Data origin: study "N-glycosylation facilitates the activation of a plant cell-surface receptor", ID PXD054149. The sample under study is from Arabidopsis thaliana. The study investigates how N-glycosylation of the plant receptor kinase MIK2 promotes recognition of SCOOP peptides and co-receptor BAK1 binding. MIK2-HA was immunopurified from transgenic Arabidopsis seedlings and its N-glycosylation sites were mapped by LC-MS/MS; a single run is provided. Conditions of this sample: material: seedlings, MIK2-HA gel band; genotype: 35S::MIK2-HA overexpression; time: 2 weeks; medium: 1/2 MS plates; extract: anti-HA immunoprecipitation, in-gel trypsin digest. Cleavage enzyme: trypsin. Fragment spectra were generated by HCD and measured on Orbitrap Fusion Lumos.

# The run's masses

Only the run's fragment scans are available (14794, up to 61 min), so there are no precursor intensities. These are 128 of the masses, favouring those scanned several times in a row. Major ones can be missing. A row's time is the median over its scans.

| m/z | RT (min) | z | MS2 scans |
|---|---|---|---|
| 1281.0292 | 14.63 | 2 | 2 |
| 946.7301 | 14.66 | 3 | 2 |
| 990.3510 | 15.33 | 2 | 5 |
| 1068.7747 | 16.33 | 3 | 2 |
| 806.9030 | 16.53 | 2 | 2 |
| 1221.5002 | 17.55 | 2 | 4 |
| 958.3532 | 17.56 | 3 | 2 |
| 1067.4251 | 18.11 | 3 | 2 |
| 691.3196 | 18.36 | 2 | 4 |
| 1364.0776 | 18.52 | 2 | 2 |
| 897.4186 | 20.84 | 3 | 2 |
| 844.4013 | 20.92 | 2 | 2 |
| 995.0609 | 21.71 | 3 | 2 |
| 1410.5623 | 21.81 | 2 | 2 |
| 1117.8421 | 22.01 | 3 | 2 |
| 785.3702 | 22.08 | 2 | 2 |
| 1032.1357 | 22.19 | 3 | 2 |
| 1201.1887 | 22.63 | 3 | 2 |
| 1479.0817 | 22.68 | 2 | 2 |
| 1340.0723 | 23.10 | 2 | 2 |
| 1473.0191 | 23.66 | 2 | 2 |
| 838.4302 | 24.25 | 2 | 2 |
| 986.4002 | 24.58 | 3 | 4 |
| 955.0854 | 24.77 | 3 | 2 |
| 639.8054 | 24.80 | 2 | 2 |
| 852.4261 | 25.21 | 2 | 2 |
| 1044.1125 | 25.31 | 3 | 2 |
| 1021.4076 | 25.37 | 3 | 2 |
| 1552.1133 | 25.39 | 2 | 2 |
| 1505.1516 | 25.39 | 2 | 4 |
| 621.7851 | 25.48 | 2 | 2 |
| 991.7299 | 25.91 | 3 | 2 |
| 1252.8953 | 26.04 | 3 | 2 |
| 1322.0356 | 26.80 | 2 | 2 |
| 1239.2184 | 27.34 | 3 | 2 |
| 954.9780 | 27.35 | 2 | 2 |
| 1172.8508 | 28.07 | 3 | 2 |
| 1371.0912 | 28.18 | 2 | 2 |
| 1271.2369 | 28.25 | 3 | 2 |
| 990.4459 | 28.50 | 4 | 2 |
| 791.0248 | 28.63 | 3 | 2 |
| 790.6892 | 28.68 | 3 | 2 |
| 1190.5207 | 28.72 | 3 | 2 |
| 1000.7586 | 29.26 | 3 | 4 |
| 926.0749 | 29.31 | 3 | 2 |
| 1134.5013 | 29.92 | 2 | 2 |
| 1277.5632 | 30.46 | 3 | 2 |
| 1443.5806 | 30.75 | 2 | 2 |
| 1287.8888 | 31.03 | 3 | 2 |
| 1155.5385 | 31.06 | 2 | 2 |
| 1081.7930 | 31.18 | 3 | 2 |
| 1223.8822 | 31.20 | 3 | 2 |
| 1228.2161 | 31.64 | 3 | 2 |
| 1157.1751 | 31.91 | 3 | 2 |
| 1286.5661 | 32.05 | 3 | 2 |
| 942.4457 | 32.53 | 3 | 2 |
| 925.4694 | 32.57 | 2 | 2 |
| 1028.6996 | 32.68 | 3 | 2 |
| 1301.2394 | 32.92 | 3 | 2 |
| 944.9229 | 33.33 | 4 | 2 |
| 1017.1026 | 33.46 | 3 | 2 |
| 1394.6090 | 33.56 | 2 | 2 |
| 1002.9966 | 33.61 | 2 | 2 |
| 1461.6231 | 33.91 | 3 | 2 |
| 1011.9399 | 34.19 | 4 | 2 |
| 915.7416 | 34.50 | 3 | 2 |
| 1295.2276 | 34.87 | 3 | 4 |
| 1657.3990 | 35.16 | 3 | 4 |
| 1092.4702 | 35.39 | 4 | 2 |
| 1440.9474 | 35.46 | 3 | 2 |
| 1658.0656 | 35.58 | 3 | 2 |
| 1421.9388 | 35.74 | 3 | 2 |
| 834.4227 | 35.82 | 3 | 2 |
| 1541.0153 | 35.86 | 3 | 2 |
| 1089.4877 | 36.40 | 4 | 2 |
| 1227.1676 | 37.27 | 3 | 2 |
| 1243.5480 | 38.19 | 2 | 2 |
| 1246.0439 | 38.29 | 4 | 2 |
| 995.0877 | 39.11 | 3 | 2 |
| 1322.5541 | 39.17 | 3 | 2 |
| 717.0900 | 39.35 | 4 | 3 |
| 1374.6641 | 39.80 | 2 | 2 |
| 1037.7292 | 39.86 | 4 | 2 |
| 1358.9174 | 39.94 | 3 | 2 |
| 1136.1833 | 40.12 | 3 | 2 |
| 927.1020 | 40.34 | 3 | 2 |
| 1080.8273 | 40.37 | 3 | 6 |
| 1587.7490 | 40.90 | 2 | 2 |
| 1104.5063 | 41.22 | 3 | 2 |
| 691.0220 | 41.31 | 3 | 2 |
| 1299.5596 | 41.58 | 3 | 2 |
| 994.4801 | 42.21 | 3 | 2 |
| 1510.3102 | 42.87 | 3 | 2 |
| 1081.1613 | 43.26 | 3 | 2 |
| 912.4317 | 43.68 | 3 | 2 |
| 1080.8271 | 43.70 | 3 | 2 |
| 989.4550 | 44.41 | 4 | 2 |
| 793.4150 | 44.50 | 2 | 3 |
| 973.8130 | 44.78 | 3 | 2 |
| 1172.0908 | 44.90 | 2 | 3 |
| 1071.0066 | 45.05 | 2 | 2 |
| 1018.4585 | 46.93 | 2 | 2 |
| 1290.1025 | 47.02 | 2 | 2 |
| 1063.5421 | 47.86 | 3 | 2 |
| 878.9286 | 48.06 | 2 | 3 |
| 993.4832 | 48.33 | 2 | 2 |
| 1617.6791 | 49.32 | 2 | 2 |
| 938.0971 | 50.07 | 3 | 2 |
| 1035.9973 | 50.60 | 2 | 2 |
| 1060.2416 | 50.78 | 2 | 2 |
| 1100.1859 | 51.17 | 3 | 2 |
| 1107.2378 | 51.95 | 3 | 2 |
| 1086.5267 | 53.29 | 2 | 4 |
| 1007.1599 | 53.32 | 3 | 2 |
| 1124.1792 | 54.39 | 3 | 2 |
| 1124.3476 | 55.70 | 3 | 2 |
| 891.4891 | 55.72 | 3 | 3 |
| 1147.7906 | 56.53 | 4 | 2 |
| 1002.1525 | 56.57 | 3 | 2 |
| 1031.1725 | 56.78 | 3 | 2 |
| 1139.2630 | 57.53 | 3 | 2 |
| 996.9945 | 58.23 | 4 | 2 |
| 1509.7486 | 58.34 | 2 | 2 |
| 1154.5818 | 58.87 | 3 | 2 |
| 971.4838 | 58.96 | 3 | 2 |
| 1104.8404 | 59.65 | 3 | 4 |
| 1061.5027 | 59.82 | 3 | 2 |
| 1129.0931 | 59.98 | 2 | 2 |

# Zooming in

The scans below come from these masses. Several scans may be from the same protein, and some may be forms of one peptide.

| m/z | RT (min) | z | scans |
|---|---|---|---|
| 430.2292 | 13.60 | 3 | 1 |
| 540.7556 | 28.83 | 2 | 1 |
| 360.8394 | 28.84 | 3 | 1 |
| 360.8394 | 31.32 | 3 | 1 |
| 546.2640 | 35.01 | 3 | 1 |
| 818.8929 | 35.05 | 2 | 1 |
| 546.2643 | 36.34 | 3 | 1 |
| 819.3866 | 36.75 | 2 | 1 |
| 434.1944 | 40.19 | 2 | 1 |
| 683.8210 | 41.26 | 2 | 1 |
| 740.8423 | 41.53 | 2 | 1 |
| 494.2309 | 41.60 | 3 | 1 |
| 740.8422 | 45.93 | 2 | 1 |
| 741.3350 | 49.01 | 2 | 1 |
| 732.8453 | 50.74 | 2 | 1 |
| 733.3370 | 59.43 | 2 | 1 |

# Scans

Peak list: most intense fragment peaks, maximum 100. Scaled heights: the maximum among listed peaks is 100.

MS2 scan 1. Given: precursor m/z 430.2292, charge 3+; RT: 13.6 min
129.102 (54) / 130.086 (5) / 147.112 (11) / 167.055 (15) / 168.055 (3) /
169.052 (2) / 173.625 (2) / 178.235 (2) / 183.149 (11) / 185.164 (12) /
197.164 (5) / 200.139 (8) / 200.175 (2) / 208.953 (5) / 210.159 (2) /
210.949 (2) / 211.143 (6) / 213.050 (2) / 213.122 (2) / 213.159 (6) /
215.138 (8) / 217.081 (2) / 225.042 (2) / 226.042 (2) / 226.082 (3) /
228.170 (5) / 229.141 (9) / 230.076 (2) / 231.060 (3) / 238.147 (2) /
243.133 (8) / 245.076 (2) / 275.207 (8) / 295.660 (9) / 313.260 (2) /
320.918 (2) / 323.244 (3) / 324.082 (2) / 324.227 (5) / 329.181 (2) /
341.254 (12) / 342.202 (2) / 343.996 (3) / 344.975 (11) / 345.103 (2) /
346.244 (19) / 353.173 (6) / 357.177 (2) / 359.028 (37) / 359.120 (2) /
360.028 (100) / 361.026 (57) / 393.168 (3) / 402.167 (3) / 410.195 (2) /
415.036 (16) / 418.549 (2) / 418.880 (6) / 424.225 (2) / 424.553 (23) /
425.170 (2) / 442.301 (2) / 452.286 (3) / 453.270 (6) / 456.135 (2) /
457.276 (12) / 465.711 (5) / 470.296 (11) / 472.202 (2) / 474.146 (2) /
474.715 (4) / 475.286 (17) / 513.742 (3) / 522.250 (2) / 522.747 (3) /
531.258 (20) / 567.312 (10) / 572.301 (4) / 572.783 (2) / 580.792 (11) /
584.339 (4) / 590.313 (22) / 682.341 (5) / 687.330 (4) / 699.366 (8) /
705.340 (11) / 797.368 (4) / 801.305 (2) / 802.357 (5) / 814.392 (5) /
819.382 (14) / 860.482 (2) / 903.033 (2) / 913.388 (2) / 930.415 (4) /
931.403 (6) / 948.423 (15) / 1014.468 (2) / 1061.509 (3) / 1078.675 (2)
Shortlist:
* KVLENDDEAKK: 99%
Peak identities: 147.112 -> y1 +K, 275.207 -> y2 +K, 346.244 -> y3 +A, 173.625 -> y3++, 475.286 -> y4 +E, 238.147 -> y4++, 590.313 -> y5 +D, 295.660 -> y5++, 705.340 -> y6 +D, 353.173 -> y6++, 819.382 -> y7 +N, 410.195 -> y7++, 948.423 -> y8 +E, 474.715 -> y8++, 1061.509 -> y9 +L, 531.258 -> y9++, 580.792 -> y10++ +V, 228.170 -> b2 +KV, 341.254 -> b3 +L, 470.296 -> b4 +E, 584.339 -> b5 +N, 699.366 -> b6 +D, 814.392 -> b7 +D, 1014.468 -> b9 +EA, 129.102 -> y1-H2O, 130.086 -> y1-NH3, 457.276 -> y4-H2O, 229.141 -> y4-H2O++, 572.301 -> y5-H2O, 687.330 -> y6-H2O, 802.357 -> y7-NH3, 930.415 -> y8-H2O, 931.403 -> y8-NH3, 465.711 -> y8-H2O++, 522.250 -> y9-H2O++, 522.747 -> y9-NH3++, 210.159 -> b2-H2O, 211.143 -> b2-NH3, 323.244 -> b3-H2O, 324.227 -> b3-NH3, 452.286 -> b4-H2O, 453.270 -> b4-NH3, 567.312 -> b5-NH3, 682.341 -> b6-NH3, 797.368 -> b7-NH3, 200.175 -> a2, 313.260 -> a3, 442.301 -> a4, 424.225 -> parent-H2O+++, 424.553 -> parent-NH3+++, 185.164 -> int VL-CO, 200.139 -> int AK, 213.159 -> int VL, 215.138 -> int LE-CO, 217.081 -> int DE-CO, 230.076 -> int ND, 231.060 -> int DD, 243.133 -> int LE, 245.076 -> int DE, 329.181 -> int EAK, 342.202 -> int VLE, 345.103 -> int NDD, 357.177 -> int LEN, 359.120 -> int END, 472.202 -> int LEND, 474.146 -> int ENDD

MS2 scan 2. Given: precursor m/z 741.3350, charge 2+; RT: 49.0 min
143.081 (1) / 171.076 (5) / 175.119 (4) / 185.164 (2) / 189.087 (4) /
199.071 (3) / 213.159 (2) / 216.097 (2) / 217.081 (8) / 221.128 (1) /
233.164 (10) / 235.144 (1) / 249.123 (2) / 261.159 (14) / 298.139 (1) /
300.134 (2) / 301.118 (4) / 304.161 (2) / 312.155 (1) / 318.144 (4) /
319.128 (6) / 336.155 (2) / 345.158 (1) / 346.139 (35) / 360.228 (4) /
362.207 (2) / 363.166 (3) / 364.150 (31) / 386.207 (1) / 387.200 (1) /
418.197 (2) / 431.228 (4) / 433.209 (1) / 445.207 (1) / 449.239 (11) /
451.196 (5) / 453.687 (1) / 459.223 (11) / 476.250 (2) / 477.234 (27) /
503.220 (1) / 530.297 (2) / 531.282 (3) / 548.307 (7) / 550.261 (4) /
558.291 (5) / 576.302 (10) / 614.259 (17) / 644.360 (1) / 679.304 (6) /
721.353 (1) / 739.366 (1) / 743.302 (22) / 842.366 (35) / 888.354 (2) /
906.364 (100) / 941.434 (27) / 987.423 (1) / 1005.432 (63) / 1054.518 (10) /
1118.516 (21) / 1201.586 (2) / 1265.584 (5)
Shortlist:
* N[Deamidated]TFLVYEYM[Oxidation]ER: 99%
Peak identities: 175.119 -> y1 +R, 304.161 -> y2 +E, 451.196 -> y3 +M[Oxidation], 614.259 -> y4 +Y, 743.302 -> y5 +E, 906.364 -> y6 +Y, 453.687 -> y6++, 1005.432 -> y7 +V, 503.220 -> y7++, 1118.516 -> y8 +L, 1265.584 -> y9 +F, 217.081 -> b2 +N[Deamidated]T, 364.150 -> b3 +F, 477.234 -> b4 +L, 576.302 -> b5 +V, 739.366 -> b6 +Y, 387.200 -> y3-CH4SO, 550.261 -> y4-CH4SO, 679.304 -> y5-CH4SO, 842.366 -> y6-CH4SO, 888.354 -> y6-H2O, 941.434 -> y7-CH4SO, 987.423 -> y7-H2O, 1054.518 -> y8-CH4SO, 1201.586 -> y9-CH4SO, 199.071 -> b2-H2O, 346.139 -> b3-H2O, 459.223 -> b4-H2O, 558.291 -> b5-H2O, 721.353 -> b6-H2O, 189.087 -> a2, 336.155 -> a3, 449.239 -> a4, 548.307 -> a5, 185.164 -> int LV-CO, 213.159 -> int LV, 221.128 -> int TF-CO, 233.164 -> int FL-CO, 249.123 -> int TF, 261.159 -> int FL, 360.228 -> int FLV, 362.207 -> int TFL

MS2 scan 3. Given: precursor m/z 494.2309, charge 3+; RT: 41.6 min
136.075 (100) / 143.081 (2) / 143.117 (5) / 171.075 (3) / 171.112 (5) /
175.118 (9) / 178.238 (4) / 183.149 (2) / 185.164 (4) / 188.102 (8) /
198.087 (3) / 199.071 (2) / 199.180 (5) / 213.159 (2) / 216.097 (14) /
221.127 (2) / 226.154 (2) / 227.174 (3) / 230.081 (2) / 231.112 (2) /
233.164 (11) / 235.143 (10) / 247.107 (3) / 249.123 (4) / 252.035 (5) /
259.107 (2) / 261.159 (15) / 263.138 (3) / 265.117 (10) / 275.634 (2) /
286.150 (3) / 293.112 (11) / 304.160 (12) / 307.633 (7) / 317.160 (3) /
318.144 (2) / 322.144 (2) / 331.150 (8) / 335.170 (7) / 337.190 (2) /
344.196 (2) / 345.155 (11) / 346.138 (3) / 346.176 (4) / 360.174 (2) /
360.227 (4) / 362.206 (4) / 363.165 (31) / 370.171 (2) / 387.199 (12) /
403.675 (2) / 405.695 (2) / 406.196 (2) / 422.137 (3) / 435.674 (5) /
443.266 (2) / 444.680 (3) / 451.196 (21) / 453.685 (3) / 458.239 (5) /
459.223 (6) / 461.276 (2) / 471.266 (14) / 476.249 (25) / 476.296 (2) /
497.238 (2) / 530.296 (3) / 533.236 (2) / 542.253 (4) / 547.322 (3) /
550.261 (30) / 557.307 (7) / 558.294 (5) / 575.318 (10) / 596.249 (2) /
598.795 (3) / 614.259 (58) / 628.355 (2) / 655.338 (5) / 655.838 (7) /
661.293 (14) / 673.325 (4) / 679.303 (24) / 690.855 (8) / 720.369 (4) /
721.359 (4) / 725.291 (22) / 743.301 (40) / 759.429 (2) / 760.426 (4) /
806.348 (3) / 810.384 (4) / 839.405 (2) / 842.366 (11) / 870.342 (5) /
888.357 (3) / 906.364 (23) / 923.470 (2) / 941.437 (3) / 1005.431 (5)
Compared with scan 2, this peptide measures about 0.98 Da lighter. Recurring here: scan 2's y1, y2, y3, y4, y5, y6, y6++ and y7. Moved by the same mass: scan 2's b2 to 216.097, b3 to 363.165, b4 to 476.249, b5 to 575.318.
Shortlist:
* NTFLVYEYM[Oxidation]ER: 99%
Peak identities: 175.118 -> y1 +R, 304.160 -> y2 +E, 451.196 -> y3 +M[Oxidation], 614.259 -> y4 +Y, 307.633 -> y4++, 743.301 -> y5 +E, 906.364 -> y6 +Y, 453.685 -> y6++, 1005.431 -> y7 +V, 216.097 -> b2 +NT, 363.165 -> b3 +F, 476.249 -> b4 +L, 575.318 -> b5 +V, 286.150 -> y2-H2O, 387.199 -> y3-CH4SO, 550.261 -> y4-CH4SO, 596.249 -> y4-H2O, 275.634 -> y4-CH4SO++, 679.303 -> y5-CH4SO, 725.291 -> y5-H2O, 842.366 -> y6-CH4SO, 888.357 -> y6-H2O, 444.680 -> y6-H2O++, 941.437 -> y7-CH4SO, 198.087 -> b2-H2O, 199.071 -> b2-NH3, 345.155 -> b3-H2O, 346.138 -> b3-NH3, 458.239 -> b4-H2O, 459.223 -> b4-NH3, 557.307 -> b5-H2O, 558.294 -> b5-NH3, 720.369 -> b6-H2O, 721.359 -> b6-NH3, 188.102 -> a2, 335.170 -> a3, 547.322 -> a5, 185.164 -> int LV-CO, 213.159 -> int LV, 221.127 -> int TF-CO, 231.112 -> int TF-H2O, 233.164 -> int FL-CO, 235.143 -> int VY-CO, 249.123 -> int TF, 261.159 -> int FL, 263.138 -> int VY, 265.117 -> int YE-CO, 293.112 -> int YE, 344.196 -> int TFL-H2O, 360.227 -> int FLV, 362.206 -> int TFL, 461.276 -> int TFLV, 136.075 -> imm(Y)

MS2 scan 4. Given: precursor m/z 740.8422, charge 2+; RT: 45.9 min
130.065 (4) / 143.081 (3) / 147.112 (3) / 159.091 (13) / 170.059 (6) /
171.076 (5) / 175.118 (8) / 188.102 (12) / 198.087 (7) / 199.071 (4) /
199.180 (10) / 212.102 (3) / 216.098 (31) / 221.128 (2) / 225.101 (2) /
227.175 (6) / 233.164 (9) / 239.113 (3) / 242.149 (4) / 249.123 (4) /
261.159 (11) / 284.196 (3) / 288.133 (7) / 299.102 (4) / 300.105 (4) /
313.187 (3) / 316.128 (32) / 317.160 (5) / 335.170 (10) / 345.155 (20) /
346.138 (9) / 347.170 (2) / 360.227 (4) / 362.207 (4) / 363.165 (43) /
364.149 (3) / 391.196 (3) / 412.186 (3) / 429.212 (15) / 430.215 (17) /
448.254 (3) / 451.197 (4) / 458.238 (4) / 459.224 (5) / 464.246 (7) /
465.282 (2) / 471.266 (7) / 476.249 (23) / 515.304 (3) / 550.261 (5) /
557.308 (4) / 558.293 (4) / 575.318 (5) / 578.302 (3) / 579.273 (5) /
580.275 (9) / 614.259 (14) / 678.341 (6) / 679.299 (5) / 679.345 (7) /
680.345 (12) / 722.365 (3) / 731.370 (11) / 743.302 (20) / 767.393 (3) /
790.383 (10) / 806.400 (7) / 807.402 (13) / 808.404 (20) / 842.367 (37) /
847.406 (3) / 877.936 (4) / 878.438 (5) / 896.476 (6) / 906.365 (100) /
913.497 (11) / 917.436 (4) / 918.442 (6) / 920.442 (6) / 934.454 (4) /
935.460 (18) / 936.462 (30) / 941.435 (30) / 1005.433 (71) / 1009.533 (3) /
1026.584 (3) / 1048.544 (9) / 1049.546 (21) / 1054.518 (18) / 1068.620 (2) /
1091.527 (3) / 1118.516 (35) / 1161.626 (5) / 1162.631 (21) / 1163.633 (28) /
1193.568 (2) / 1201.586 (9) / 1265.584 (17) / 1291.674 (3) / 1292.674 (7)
Same neutral mass as scan 3, at another charge, but 4 min later. Shared peaks include that scan's b4, b5, y1, y3, y4, y5, y6 and y7.
Shortlist:
* NTFLVYEYM[Oxidation]ER: 99%
Peak identities: 175.118 -> y1 +R, 451.197 -> y3 +M[Oxidation]E, 614.259 -> y4 +Y, 743.302 -> y5 +E, 906.365 -> y6 +Y, 1005.433 -> y7 +V, 1118.516 -> y8 +L, 1265.584 -> y9 +F, 216.098 -> b2 +NT, 363.165 -> b3 +F, 476.249 -> b4 +L, 575.318 -> b5 +V, 550.261 -> y4-CH4SO, 679.299 -> y5-CH4SO, 842.367 -> y6-CH4SO, 941.435 -> y7-CH4SO, 1054.518 -> y8-CH4SO, 1201.586 -> y9-CH4SO, 198.087 -> b2-H2O, 199.071 -> b2-NH3, 345.155 -> b3-H2O, 346.138 -> b3-NH3, 458.238 -> b4-H2O, 459.224 -> b4-NH3, 557.308 -> b5-H2O, 558.293 -> b5-NH3, 188.102 -> a2, 335.170 -> a3, 448.254 -> a4, 221.128 -> int TF-CO, 233.164 -> int FL-CO, 249.123 -> int TF, 261.159 -> int FL, 360.227 -> int FLV, 362.207 -> int TFL

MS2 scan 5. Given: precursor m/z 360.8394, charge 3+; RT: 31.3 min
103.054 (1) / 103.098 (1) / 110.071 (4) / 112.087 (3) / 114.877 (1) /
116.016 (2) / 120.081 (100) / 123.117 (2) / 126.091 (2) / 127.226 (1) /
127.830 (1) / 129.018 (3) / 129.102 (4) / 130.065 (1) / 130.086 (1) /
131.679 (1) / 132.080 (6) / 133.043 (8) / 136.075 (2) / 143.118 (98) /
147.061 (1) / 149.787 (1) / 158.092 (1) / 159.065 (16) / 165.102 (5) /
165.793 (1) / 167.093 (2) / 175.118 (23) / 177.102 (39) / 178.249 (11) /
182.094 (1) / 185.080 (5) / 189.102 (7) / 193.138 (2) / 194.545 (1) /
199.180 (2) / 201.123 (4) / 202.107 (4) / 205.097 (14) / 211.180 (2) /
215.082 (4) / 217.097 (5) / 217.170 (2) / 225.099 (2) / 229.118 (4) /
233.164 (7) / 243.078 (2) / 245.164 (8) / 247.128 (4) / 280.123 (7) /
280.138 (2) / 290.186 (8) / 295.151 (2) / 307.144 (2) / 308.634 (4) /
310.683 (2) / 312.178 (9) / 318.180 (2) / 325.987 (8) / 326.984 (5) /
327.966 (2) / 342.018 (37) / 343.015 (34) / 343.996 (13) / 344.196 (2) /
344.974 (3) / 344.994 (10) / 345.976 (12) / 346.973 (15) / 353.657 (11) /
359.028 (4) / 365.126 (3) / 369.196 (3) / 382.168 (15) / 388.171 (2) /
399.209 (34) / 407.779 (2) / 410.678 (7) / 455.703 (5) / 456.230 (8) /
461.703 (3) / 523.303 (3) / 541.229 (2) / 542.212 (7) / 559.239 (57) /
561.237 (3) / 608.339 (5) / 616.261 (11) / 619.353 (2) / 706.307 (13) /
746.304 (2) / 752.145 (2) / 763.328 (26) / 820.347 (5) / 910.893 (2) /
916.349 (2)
Shortlist: no confident match

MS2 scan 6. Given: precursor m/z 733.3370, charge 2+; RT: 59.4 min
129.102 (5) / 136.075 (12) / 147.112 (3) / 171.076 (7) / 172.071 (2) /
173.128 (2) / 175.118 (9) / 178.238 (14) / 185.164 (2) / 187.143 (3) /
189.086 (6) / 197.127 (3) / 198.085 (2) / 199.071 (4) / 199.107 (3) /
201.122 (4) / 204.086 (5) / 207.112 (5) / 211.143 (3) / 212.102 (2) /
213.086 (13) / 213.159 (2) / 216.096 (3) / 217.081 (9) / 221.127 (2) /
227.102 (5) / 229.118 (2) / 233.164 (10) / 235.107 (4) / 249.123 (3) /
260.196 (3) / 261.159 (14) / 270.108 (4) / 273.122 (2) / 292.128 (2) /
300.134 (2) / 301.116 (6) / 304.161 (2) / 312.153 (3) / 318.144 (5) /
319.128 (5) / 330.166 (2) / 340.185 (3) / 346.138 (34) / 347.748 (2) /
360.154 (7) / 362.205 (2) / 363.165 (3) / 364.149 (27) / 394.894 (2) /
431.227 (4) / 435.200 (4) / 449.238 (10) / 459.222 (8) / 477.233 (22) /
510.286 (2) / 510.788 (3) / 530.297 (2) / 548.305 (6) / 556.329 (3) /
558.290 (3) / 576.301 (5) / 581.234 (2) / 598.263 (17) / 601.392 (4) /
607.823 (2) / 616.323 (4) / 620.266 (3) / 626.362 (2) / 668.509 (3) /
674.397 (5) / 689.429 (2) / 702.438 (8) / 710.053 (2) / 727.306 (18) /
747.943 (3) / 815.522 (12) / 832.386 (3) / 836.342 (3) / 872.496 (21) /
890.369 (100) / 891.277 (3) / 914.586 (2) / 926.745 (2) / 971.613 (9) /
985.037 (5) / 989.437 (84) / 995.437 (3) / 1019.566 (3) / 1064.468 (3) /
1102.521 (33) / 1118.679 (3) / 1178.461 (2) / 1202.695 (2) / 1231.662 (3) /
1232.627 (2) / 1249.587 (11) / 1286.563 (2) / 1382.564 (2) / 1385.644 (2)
Compared with scan 2, the neutral mass is about 16.00 Da lighter. Shared peaks include scan 2's b2, b3, b4, b5, y1 and y2. Shifted by that mass: scan 2's y3 to 435.200, y4 to 598.263, y5 to 727.306, y6 to 890.369, y7 to 989.437.
Shortlist:
* N[Deamidated]TFLVYEYMER: 99%
Peak identities: 175.118 -> y1 +R, 304.161 -> y2 +E, 435.200 -> y3 +M, 598.263 -> y4 +Y, 727.306 -> y5 +E, 890.369 -> y6 +Y, 989.437 -> y7 +V, 1102.521 -> y8 +L, 1249.587 -> y9 +F, 217.081 -> b2 +N[Deamidated]T, 364.149 -> b3 +F, 477.233 -> b4 +L, 576.301 -> b5 +V, 581.234 -> y4-NH3, 199.071 -> b2-H2O, 346.138 -> b3-H2O, 459.222 -> b4-H2O, 558.290 -> b5-H2O, 189.086 -> a2, 449.238 -> a4, 548.305 -> a5, 185.164 -> int LV-CO, 213.159 -> int LV, 221.127 -> int TF-CO, 233.164 -> int FL-CO, 249.123 -> int TF, 261.159 -> int FL, 362.205 -> int TFL, 136.075 -> imm(Y)

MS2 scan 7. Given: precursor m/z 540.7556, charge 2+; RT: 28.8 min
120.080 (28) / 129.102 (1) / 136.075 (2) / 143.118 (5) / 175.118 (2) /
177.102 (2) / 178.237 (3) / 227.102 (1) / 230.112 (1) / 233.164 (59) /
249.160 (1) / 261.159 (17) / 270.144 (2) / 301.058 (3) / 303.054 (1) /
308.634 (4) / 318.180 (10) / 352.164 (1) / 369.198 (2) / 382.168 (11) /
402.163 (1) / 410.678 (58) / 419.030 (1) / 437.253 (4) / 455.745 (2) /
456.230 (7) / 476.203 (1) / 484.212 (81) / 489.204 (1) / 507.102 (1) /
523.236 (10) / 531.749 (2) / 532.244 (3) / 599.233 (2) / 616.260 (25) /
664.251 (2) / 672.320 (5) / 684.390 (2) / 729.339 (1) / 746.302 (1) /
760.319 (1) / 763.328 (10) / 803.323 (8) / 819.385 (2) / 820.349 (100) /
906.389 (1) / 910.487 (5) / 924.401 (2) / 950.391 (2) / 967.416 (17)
Shortlist:
* LFGFC[Carbamidomethyl]SH[Carbamidomethyl]R: 90%
Peak identities: 175.118 -> y1 +R, 369.198 -> y2 +H[Carbamidomethyl], 456.230 -> y3 +S, 616.260 -> y4 +C[Carbamidomethyl], 308.634 -> y4++, 763.328 -> y5 +F, 382.168 -> y5++, 820.349 -> y6 +G, 410.678 -> y6++, 967.416 -> y7 +F, 484.212 -> y7++, 261.159 -> b2 +LF, 318.180 -> b3 +G, 906.389 -> b7, 599.233 -> y4-NH3, 746.302 -> y5-NH3, 803.323 -> y6-NH3, 402.163 -> y6-NH3++, 950.391 -> y7-NH3, 233.164 -> a2, 531.749 -> parent-H2O++, 532.244 -> parent-NH3++, 352.164 -> int FGF, 120.080 -> imm(F)

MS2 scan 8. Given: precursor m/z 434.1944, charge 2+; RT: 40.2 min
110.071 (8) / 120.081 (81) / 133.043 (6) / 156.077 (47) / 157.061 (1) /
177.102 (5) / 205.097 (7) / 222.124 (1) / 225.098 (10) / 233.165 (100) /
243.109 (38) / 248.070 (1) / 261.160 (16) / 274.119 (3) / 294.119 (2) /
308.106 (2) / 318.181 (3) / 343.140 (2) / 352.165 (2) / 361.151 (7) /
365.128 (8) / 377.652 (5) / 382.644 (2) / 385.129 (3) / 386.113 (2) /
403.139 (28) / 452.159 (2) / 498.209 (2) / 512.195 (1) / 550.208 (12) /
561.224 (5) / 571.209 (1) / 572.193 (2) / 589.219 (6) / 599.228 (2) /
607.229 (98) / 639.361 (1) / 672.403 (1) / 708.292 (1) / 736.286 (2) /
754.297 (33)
Compared with scan 7, this peptide measures about 213.12 Da lighter. The peaks in common include scan 7's b2 and b3. Moved by the same mass: that scan's y2 to 156.077 (y1 here), y3 to 243.109 (y2 here), y4 to 403.139 (y3 here), y5 to 550.208 (y4 here), y6 to 607.229 (y5 here).
Shortlist:
* LFGFC[Carbamidomethyl]SH: 99%
Peak identities: 156.077 -> y1 +H, 243.109 -> y2 +S, 403.139 -> y3 +C[Carbamidomethyl], 550.208 -> y4 +F, 607.229 -> y5 +G, 754.297 -> y6 +F, 377.652 -> y6++, 261.160 -> b2 +LF, 318.181 -> b3 +G, 225.098 -> y2-H2O, 385.129 -> y3-H2O, 589.219 -> y5-H2O, 736.286 -> y6-H2O, 233.165 -> a2, 177.102 -> int FG-CO, 205.097 -> int FG, 248.070 -> int C[Carbamidomethyl]S, 308.106 -> int FC[Carbamidomethyl], 352.165 -> int FGF, 365.128 -> int GFC[Carbamidomethyl], 452.159 -> int GFC[Carbamidomethyl]S, 512.195 -> int FGFC[Carbamidomethyl], 110.071 -> imm(H), 120.081 -> imm(F), 133.043 -> imm(C(cam))

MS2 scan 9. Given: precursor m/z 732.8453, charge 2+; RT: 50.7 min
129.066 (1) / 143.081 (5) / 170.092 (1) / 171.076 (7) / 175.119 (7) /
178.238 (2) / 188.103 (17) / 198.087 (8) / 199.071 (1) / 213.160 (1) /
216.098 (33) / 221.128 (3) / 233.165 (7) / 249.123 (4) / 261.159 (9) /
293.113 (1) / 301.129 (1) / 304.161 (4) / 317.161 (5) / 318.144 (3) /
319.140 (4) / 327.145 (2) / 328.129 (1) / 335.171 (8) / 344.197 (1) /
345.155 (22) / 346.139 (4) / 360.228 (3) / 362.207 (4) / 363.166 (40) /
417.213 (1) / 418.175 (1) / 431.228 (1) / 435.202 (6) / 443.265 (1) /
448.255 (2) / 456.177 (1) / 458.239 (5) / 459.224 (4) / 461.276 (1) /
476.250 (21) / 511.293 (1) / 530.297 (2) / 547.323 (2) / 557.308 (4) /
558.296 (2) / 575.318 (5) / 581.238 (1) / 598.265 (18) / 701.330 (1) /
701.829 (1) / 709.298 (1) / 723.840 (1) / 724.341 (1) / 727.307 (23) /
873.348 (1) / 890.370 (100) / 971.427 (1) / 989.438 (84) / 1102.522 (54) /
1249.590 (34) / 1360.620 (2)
Compared with scan 6, this peptide measures about 0.98 Da lighter. The peaks in common include that scan's y2, y3, y4, y5, y6, y7, y8 and y9. Shifted by that mass: that scan's b2 to 216.098, b3 to 363.166, b4 to 476.250, b5 to 575.318.
Shortlist:
* NTFLVYEYMER: 99%
Peak identities: 175.119 -> y1 +R, 304.161 -> y2 +E, 435.202 -> y3 +M, 598.265 -> y4 +Y, 727.307 -> y5 +E, 890.370 -> y6 +Y, 989.438 -> y7 +V, 1102.522 -> y8 +L, 1249.590 -> y9 +F, 216.098 -> b2 +NT, 363.166 -> b3 +F, 476.250 -> b4 +L, 575.318 -> b5 +V, 418.175 -> y3-NH3, 581.238 -> y4-NH3, 709.298 -> y5-H2O, 873.348 -> y6-NH3, 971.427 -> y7-H2O, 198.087 -> b2-H2O, 199.071 -> b2-NH3, 345.155 -> b3-H2O, 346.139 -> b3-NH3, 458.239 -> b4-H2O, 459.224 -> b4-NH3, 557.308 -> b5-H2O, 558.296 -> b5-NH3, 188.103 -> a2, 335.171 -> a3, 448.255 -> a4, 547.323 -> a5, 723.840 -> parent-H2O++, 213.160 -> int LV, 221.128 -> int TF-CO, 233.165 -> int FL-CO, 249.123 -> int TF, 261.159 -> int FL, 293.113 -> int YE, 344.197 -> int TFL-H2O, 360.228 -> int FLV, 362.207 -> int TFL, 456.177 -> int YEY, 461.276 -> int TFLV, 724.341 -> parent-H2O++ isotope

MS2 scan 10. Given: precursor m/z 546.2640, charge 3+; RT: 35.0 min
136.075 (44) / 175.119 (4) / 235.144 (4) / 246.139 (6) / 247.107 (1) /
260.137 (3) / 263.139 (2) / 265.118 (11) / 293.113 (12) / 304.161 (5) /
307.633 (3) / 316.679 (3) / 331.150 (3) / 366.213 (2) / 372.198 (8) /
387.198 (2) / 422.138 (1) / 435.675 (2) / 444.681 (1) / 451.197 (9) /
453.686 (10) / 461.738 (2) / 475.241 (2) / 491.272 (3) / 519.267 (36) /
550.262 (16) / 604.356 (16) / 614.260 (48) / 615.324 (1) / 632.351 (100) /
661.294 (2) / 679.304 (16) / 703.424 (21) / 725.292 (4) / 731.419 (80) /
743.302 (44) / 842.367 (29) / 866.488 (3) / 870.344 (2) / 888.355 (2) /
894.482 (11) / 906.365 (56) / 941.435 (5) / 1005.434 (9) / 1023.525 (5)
Against scan 3, this peptide measures about 156.10 Da heavier. The peaks in common include that scan's y2, y3, y4, y4++, y5, y6, y6++ and y7. Shifted by that mass: that scan's b2 to 372.198 (b3 here), b3 to 519.267 (b4 here), b4 to 632.351 (b5 here), b5 to 731.419 (b6 here).
Shortlist:
* RNTFLVYEYM[Oxidation]ER: 99%
Peak identities: 175.119 -> y1 +R, 304.161 -> y2 +E, 451.197 -> y3 +M[Oxidation], 614.260 -> y4 +Y, 307.633 -> y4++, 743.302 -> y5 +E, 906.365 -> y6 +Y, 453.686 -> y6++, 1005.434 -> y7 +V, 372.198 -> b3 +RNT, 519.267 -> b4 +F, 260.137 -> b4++, 632.351 -> b5 +L, 316.679 -> b5++, 731.419 -> b6 +V, 366.213 -> b6++, 894.482 -> b7 +Y, 1023.525 -> b8 +E, 387.198 -> y3-CH4SO, 550.262 -> y4-CH4SO, 679.304 -> y5-CH4SO, 725.292 -> y5-H2O, 842.367 -> y6-CH4SO, 888.355 -> y6-H2O, 444.681 -> y6-H2O++, 941.435 -> y7-CH4SO, 615.324 -> b5-NH3, 491.272 -> a4, 604.356 -> a5, 703.424 -> a6, 866.488 -> a7, 235.144 -> int VY-CO, 263.139 -> int VY, 265.118 -> int YE-CO, 293.113 -> int YE, 136.075 -> imm(Y)

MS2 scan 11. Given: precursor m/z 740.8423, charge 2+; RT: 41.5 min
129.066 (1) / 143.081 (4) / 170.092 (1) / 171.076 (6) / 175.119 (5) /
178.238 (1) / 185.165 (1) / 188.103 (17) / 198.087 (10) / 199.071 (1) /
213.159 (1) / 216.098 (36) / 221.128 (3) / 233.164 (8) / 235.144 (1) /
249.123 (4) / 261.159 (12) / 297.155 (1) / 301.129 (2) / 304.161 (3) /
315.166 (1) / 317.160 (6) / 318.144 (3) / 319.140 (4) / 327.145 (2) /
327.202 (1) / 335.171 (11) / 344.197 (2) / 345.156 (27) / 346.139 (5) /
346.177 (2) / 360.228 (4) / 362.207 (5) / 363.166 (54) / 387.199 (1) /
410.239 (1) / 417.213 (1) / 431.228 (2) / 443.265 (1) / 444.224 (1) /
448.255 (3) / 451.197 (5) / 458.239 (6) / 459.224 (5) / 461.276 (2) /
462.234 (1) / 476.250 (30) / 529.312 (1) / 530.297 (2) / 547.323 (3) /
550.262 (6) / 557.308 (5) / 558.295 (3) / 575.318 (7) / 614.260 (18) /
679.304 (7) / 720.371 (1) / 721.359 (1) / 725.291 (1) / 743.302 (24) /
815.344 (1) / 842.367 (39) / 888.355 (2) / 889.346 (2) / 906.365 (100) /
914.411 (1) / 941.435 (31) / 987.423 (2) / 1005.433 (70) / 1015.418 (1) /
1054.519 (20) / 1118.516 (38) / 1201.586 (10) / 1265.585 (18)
The same precursor as scan 4, but 4 min earlier. Shared peaks include scan 4's y1, y3, y4, y5, y6, y7, y8 and y9.
Shortlist:
* NTFLVYEYM[Oxidation]ER: 99%
Peak identities: 175.119 -> y1 +R, 304.161 -> y2 +E, 451.197 -> y3 +M[Oxidation], 614.260 -> y4 +Y, 743.302 -> y5 +E, 906.365 -> y6 +Y, 1005.433 -> y7 +V, 1118.516 -> y8 +L, 1265.585 -> y9 +F, 216.098 -> b2 +NT, 363.166 -> b3 +F, 476.250 -> b4 +L, 575.318 -> b5 +V, 387.199 -> y3-CH4SO, 550.262 -> y4-CH4SO, 679.304 -> y5-CH4SO, 725.291 -> y5-H2O, 842.367 -> y6-CH4SO, 888.355 -> y6-H2O, 889.346 -> y6-NH3, 941.435 -> y7-CH4SO, 987.423 -> y7-H2O, 1054.519 -> y8-CH4SO, 1201.586 -> y9-CH4SO, 198.087 -> b2-H2O, 199.071 -> b2-NH3, 345.156 -> b3-H2O, 346.139 -> b3-NH3, 458.239 -> b4-H2O, 459.224 -> b4-NH3, 557.308 -> b5-H2O, 558.295 -> b5-NH3, 720.371 -> b6-H2O, 721.359 -> b6-NH3, 188.103 -> a2, 335.171 -> a3, 448.255 -> a4, 547.323 -> a5, 185.165 -> int LV-CO, 213.159 -> int LV, 221.128 -> int TF-CO, 233.164 -> int FL-CO, 249.123 -> int TF, 261.159 -> int FL, 344.197 -> int TFL-H2O, 360.228 -> int FLV, 362.207 -> int TFL, 461.276 -> int TFLV

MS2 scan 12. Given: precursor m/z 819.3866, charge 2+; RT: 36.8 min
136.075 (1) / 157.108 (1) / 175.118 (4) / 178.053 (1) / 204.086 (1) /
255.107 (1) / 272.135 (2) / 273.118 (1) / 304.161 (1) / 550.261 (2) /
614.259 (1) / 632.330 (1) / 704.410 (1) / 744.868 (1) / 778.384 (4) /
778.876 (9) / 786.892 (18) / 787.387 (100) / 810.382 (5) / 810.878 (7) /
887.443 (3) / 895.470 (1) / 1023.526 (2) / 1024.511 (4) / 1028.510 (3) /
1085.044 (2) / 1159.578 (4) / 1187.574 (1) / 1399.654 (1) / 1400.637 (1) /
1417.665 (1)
Compared with scan 10, the neutral mass is about 0.99 Da heavier. Shared peaks include that scan's y1, y2 and y4. Shifted by that mass: that scan's b7 to 895.470, b8 to 1024.511.
Shortlist:
* RN[Deamidated]TFLVYEYM[Oxidation]ER: 90%
Peak identities: 175.118 -> y1 +R, 304.161 -> y2 +E, 614.259 -> y4 +YM[Oxidation], 272.135 -> b2 +RN[Deamidated], 895.470 -> b7, 1024.511 -> b8 +E, 1187.574 -> b9 +Y, 157.108 -> y1-H2O, 550.261 -> y4-CH4SO, 1417.665 -> y11-CH4SO, 255.107 -> b2-NH3, 1399.654 -> b11-CH4SO, 1159.578 -> a9, 787.387 -> parent-CH4SO++, 810.382 -> parent-H2O++, 810.878 -> parent-NH3++, 136.075 -> imm(Y)

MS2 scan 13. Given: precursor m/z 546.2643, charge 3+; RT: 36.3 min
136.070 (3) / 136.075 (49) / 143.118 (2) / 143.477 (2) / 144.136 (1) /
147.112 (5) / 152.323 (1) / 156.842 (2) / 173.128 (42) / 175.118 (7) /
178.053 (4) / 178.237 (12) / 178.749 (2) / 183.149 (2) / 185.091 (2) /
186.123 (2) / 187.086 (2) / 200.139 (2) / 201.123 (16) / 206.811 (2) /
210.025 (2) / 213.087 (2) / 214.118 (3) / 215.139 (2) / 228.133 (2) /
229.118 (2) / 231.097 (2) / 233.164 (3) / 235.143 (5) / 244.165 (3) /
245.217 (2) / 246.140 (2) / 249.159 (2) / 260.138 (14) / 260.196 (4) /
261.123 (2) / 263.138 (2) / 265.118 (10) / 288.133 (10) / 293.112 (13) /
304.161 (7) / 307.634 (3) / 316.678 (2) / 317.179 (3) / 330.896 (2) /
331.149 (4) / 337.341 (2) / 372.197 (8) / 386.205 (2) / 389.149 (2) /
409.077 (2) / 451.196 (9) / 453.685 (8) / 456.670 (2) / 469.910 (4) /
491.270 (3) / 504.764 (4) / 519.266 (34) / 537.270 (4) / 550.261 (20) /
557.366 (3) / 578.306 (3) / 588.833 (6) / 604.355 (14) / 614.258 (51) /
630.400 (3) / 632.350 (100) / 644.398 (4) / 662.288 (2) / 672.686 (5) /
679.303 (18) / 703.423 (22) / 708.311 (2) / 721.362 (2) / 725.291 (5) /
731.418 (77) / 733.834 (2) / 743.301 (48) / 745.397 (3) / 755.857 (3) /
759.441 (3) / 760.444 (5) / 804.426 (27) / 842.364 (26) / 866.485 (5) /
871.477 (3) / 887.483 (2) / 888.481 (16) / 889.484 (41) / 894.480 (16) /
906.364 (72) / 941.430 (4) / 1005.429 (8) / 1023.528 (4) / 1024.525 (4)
Same precursor as scan 10. Recurring here: scan 10's y2, y3, y4, y4++, y5, y6, y6++ and y7.
Shortlist:
* RNTFLVYEYM[Oxidation]ER: 99%
Peak identities: 175.118 -> y1 +R, 304.161 -> y2 +E, 451.196 -> y3 +M[Oxidation], 614.258 -> y4 +Y, 307.634 -> y4++, 743.301 -> y5 +E, 906.364 -> y6 +Y, 453.685 -> y6++, 1005.429 -> y7 +V, 372.197 -> b3 +RNT, 519.266 -> b4 +F, 260.138 -> b4++, 632.350 -> b5 +L, 316.678 -> b5++, 731.418 -> b6 +V, 894.480 -> b7 +Y, 1023.528 -> b8 +E, 550.261 -> y4-CH4SO, 679.303 -> y5-CH4SO, 725.291 -> y5-H2O, 842.364 -> y6-CH4SO, 941.430 -> y7-CH4SO, 491.270 -> a4, 604.355 -> a5, 703.423 -> a6, 866.485 -> a7, 235.143 -> int VY-CO, 263.138 -> int VY, 265.118 -> int YE-CO, 293.112 -> int YE, 136.075 -> imm(Y), 1024.525 -> b8 isotope

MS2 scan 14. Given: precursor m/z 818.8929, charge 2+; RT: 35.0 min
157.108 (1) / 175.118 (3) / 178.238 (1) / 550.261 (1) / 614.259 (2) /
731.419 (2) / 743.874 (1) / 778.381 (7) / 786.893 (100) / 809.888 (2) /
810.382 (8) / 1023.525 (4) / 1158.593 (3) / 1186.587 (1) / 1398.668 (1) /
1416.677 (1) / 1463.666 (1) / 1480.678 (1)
The same neutral mass as scan 13, at another charge. Shared peaks include that scan's b6, b8, y1 and y4.
Shortlist:
* RNTFLVYEYM[Oxidation]ER: 90%
Peak identities: 175.118 -> y1 +R, 614.259 -> y4 +YM[Oxidation]E, 1480.678 -> y11, 731.419 -> b6, 1023.525 -> b8 +YE, 1186.587 -> b9 +Y, 157.108 -> y1-H2O, 550.261 -> y4-CH4SO, 1416.677 -> y11-CH4SO, 1398.668 -> b11-CH4SO, 1158.593 -> a9, 786.893 -> parent-CH4SO++, 809.888 -> parent-H2O++, 810.382 -> parent-NH3++

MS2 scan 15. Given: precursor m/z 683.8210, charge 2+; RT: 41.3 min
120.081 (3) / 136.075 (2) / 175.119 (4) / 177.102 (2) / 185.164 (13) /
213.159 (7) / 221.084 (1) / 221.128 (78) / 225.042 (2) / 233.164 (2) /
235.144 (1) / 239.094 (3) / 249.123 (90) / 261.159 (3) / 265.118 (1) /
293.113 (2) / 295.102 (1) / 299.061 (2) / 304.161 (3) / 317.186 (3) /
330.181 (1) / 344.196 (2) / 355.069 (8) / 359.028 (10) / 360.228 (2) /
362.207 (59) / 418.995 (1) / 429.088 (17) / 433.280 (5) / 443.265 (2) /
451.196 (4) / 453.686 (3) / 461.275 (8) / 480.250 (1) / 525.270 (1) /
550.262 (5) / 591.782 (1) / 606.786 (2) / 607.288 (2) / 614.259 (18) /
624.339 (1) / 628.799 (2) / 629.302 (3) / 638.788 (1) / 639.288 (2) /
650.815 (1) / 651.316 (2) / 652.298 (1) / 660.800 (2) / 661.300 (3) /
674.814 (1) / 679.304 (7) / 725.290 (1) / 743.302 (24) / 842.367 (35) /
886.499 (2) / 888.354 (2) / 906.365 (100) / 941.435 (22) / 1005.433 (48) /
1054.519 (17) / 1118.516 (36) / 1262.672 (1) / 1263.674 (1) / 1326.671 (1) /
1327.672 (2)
Relative to scan 4, the neutral mass is about 114.04 Da lighter. Shared peaks include scan 4's y1, y3, y4, y5, y6, y7 and y8. Shifted by that mass: that scan's b3 to 249.123 (b2 here), b4 to 362.207 (b3 here), b5 to 461.275 (b4 here).
Shortlist:
* TFLVYEYM[Oxidation]ER: 99%
Peak identities: 175.119 -> y1 +R, 304.161 -> y2 +E, 451.196 -> y3 +M[Oxidation], 614.259 -> y4 +Y, 743.302 -> y5 +E, 906.365 -> y6 +Y, 453.686 -> y6++, 1005.433 -> y7 +V, 1118.516 -> y8 +L, 249.123 -> b2 +TF, 362.207 -> b3 +L, 461.275 -> b4 +V, 624.339 -> b5 +Y, 550.262 -> y4-CH4SO, 679.304 -> y5-CH4SO, 725.290 -> y5-H2O, 842.367 -> y6-CH4SO, 888.354 -> y6-H2O, 941.435 -> y7-CH4SO, 1054.519 -> y8-CH4SO, 344.196 -> b3-H2O, 443.265 -> b4-H2O, 221.128 -> a2, 433.280 -> a4, 674.814 -> parent-H2O++, 185.164 -> int LV-CO, 213.159 -> int LV, 233.164 -> int FL-CO, 261.159 -> int FL, 265.118 -> int YE-CO, 293.113 -> int YE, 360.228 -> int FLV, 120.081 -> imm(F), 136.075 -> imm(Y)

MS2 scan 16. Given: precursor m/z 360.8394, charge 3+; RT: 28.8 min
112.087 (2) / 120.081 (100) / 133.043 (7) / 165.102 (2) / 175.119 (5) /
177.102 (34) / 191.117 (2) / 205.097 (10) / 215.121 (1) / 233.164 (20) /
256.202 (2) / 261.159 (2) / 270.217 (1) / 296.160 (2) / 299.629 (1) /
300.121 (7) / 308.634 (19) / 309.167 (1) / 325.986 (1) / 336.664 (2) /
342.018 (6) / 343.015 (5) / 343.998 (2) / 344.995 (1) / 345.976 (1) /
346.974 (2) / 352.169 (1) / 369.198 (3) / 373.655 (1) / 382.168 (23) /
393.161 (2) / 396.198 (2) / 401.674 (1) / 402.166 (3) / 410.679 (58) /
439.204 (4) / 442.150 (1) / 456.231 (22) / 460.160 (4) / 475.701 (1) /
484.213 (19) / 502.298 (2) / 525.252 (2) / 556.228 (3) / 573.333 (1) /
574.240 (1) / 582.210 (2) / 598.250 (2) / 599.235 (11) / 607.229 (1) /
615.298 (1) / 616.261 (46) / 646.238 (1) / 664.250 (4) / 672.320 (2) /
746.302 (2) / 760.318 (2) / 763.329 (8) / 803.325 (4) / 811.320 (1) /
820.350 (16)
Same neutral mass as scan 7, at another charge and at about the same time. Recurring here: scan 7's y3, y4, y4++, y5, y5++, y6, y6++ and y7++.
Shortlist:
* LFGFC[Carbamidomethyl]SH[Carbamidomethyl]R: 90%
Peak identities: 175.119 -> y1 +R, 369.198 -> y2 +H[Carbamidomethyl], 456.231 -> y3 +S, 616.261 -> y4 +C[Carbamidomethyl], 308.634 -> y4++, 763.329 -> y5 +F, 382.168 -> y5++, 820.350 -> y6 +G, 410.679 -> y6++, 484.213 -> y7++ +F, 261.159 -> b2 +LF, 352.169 -> y2-NH3, 439.204 -> y3-NH3, 598.250 -> y4-H2O, 599.235 -> y4-NH3, 299.629 -> y4-H2O++, 300.121 -> y4-NH3++, 746.302 -> y5-NH3, 373.655 -> y5-NH3++, 803.325 -> y6-NH3, 401.674 -> y6-H2O++, 402.166 -> y6-NH3++, 475.701 -> y7-NH3++, 233.164 -> a2, 177.102 -> int FG-CO, 205.097 -> int FG, 442.150 -> int C[Carbamidomethyl]SH[Carbamidomethyl], 112.087 -> imm(R-NH3), 120.081 -> imm(F), 133.043 -> imm(C(cam))

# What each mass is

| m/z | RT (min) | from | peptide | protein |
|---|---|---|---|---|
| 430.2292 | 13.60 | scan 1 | KVLENDDEAKK | MIK2 |
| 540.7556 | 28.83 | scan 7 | LFGFC[Carbamidomethyl]SH[Carbamidomethyl]R | MIK2 (or a close relative) |
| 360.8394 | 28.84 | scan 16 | LFGFC[Carbamidomethyl]SH[Carbamidomethyl]R | MIK2 (or a close relative) |
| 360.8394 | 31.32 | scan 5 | unknown | - |
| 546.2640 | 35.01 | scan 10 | RNTFLVYEYM[Oxidation]ER | MIK2 |
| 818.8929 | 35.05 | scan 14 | RNTFLVYEYM[Oxidation]ER | MIK2 |
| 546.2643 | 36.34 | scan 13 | RNTFLVYEYM[Oxidation]ER | MIK2 |
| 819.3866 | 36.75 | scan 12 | RN[Deamidated]TFLVYEYM[Oxidation]ER | MIK2 |
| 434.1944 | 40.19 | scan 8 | LFGFC[Carbamidomethyl]SH | MIK2 (or a close relative) |
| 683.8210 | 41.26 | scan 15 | TFLVYEYM[Oxidation]ER | MIK2 |
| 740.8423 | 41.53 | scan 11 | NTFLVYEYM[Oxidation]ER | MIK2 |
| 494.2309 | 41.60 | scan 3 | NTFLVYEYM[Oxidation]ER | MIK2 |
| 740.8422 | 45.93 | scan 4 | NTFLVYEYM[Oxidation]ER | MIK2 |
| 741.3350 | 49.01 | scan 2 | N[Deamidated]TFLVYEYM[Oxidation]ER | MIK2 |
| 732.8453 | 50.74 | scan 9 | NTFLVYEYMER | MIK2 |
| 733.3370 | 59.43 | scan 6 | N[Deamidated]TFLVYEYMER | MIK2 |

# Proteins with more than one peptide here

- Scans 1, 2, 3, 4, 6, 7, 8, 9, 10, 11, 12, 13, 14, 15 and 16: 6 peptides of MDIS1-interacting receptor like kinase 2 (MIK2, Q8VZG8). These scans cover residues 839-858 and 863-873 of its 1045 residues. 2 of the peptides could also come from a close relative.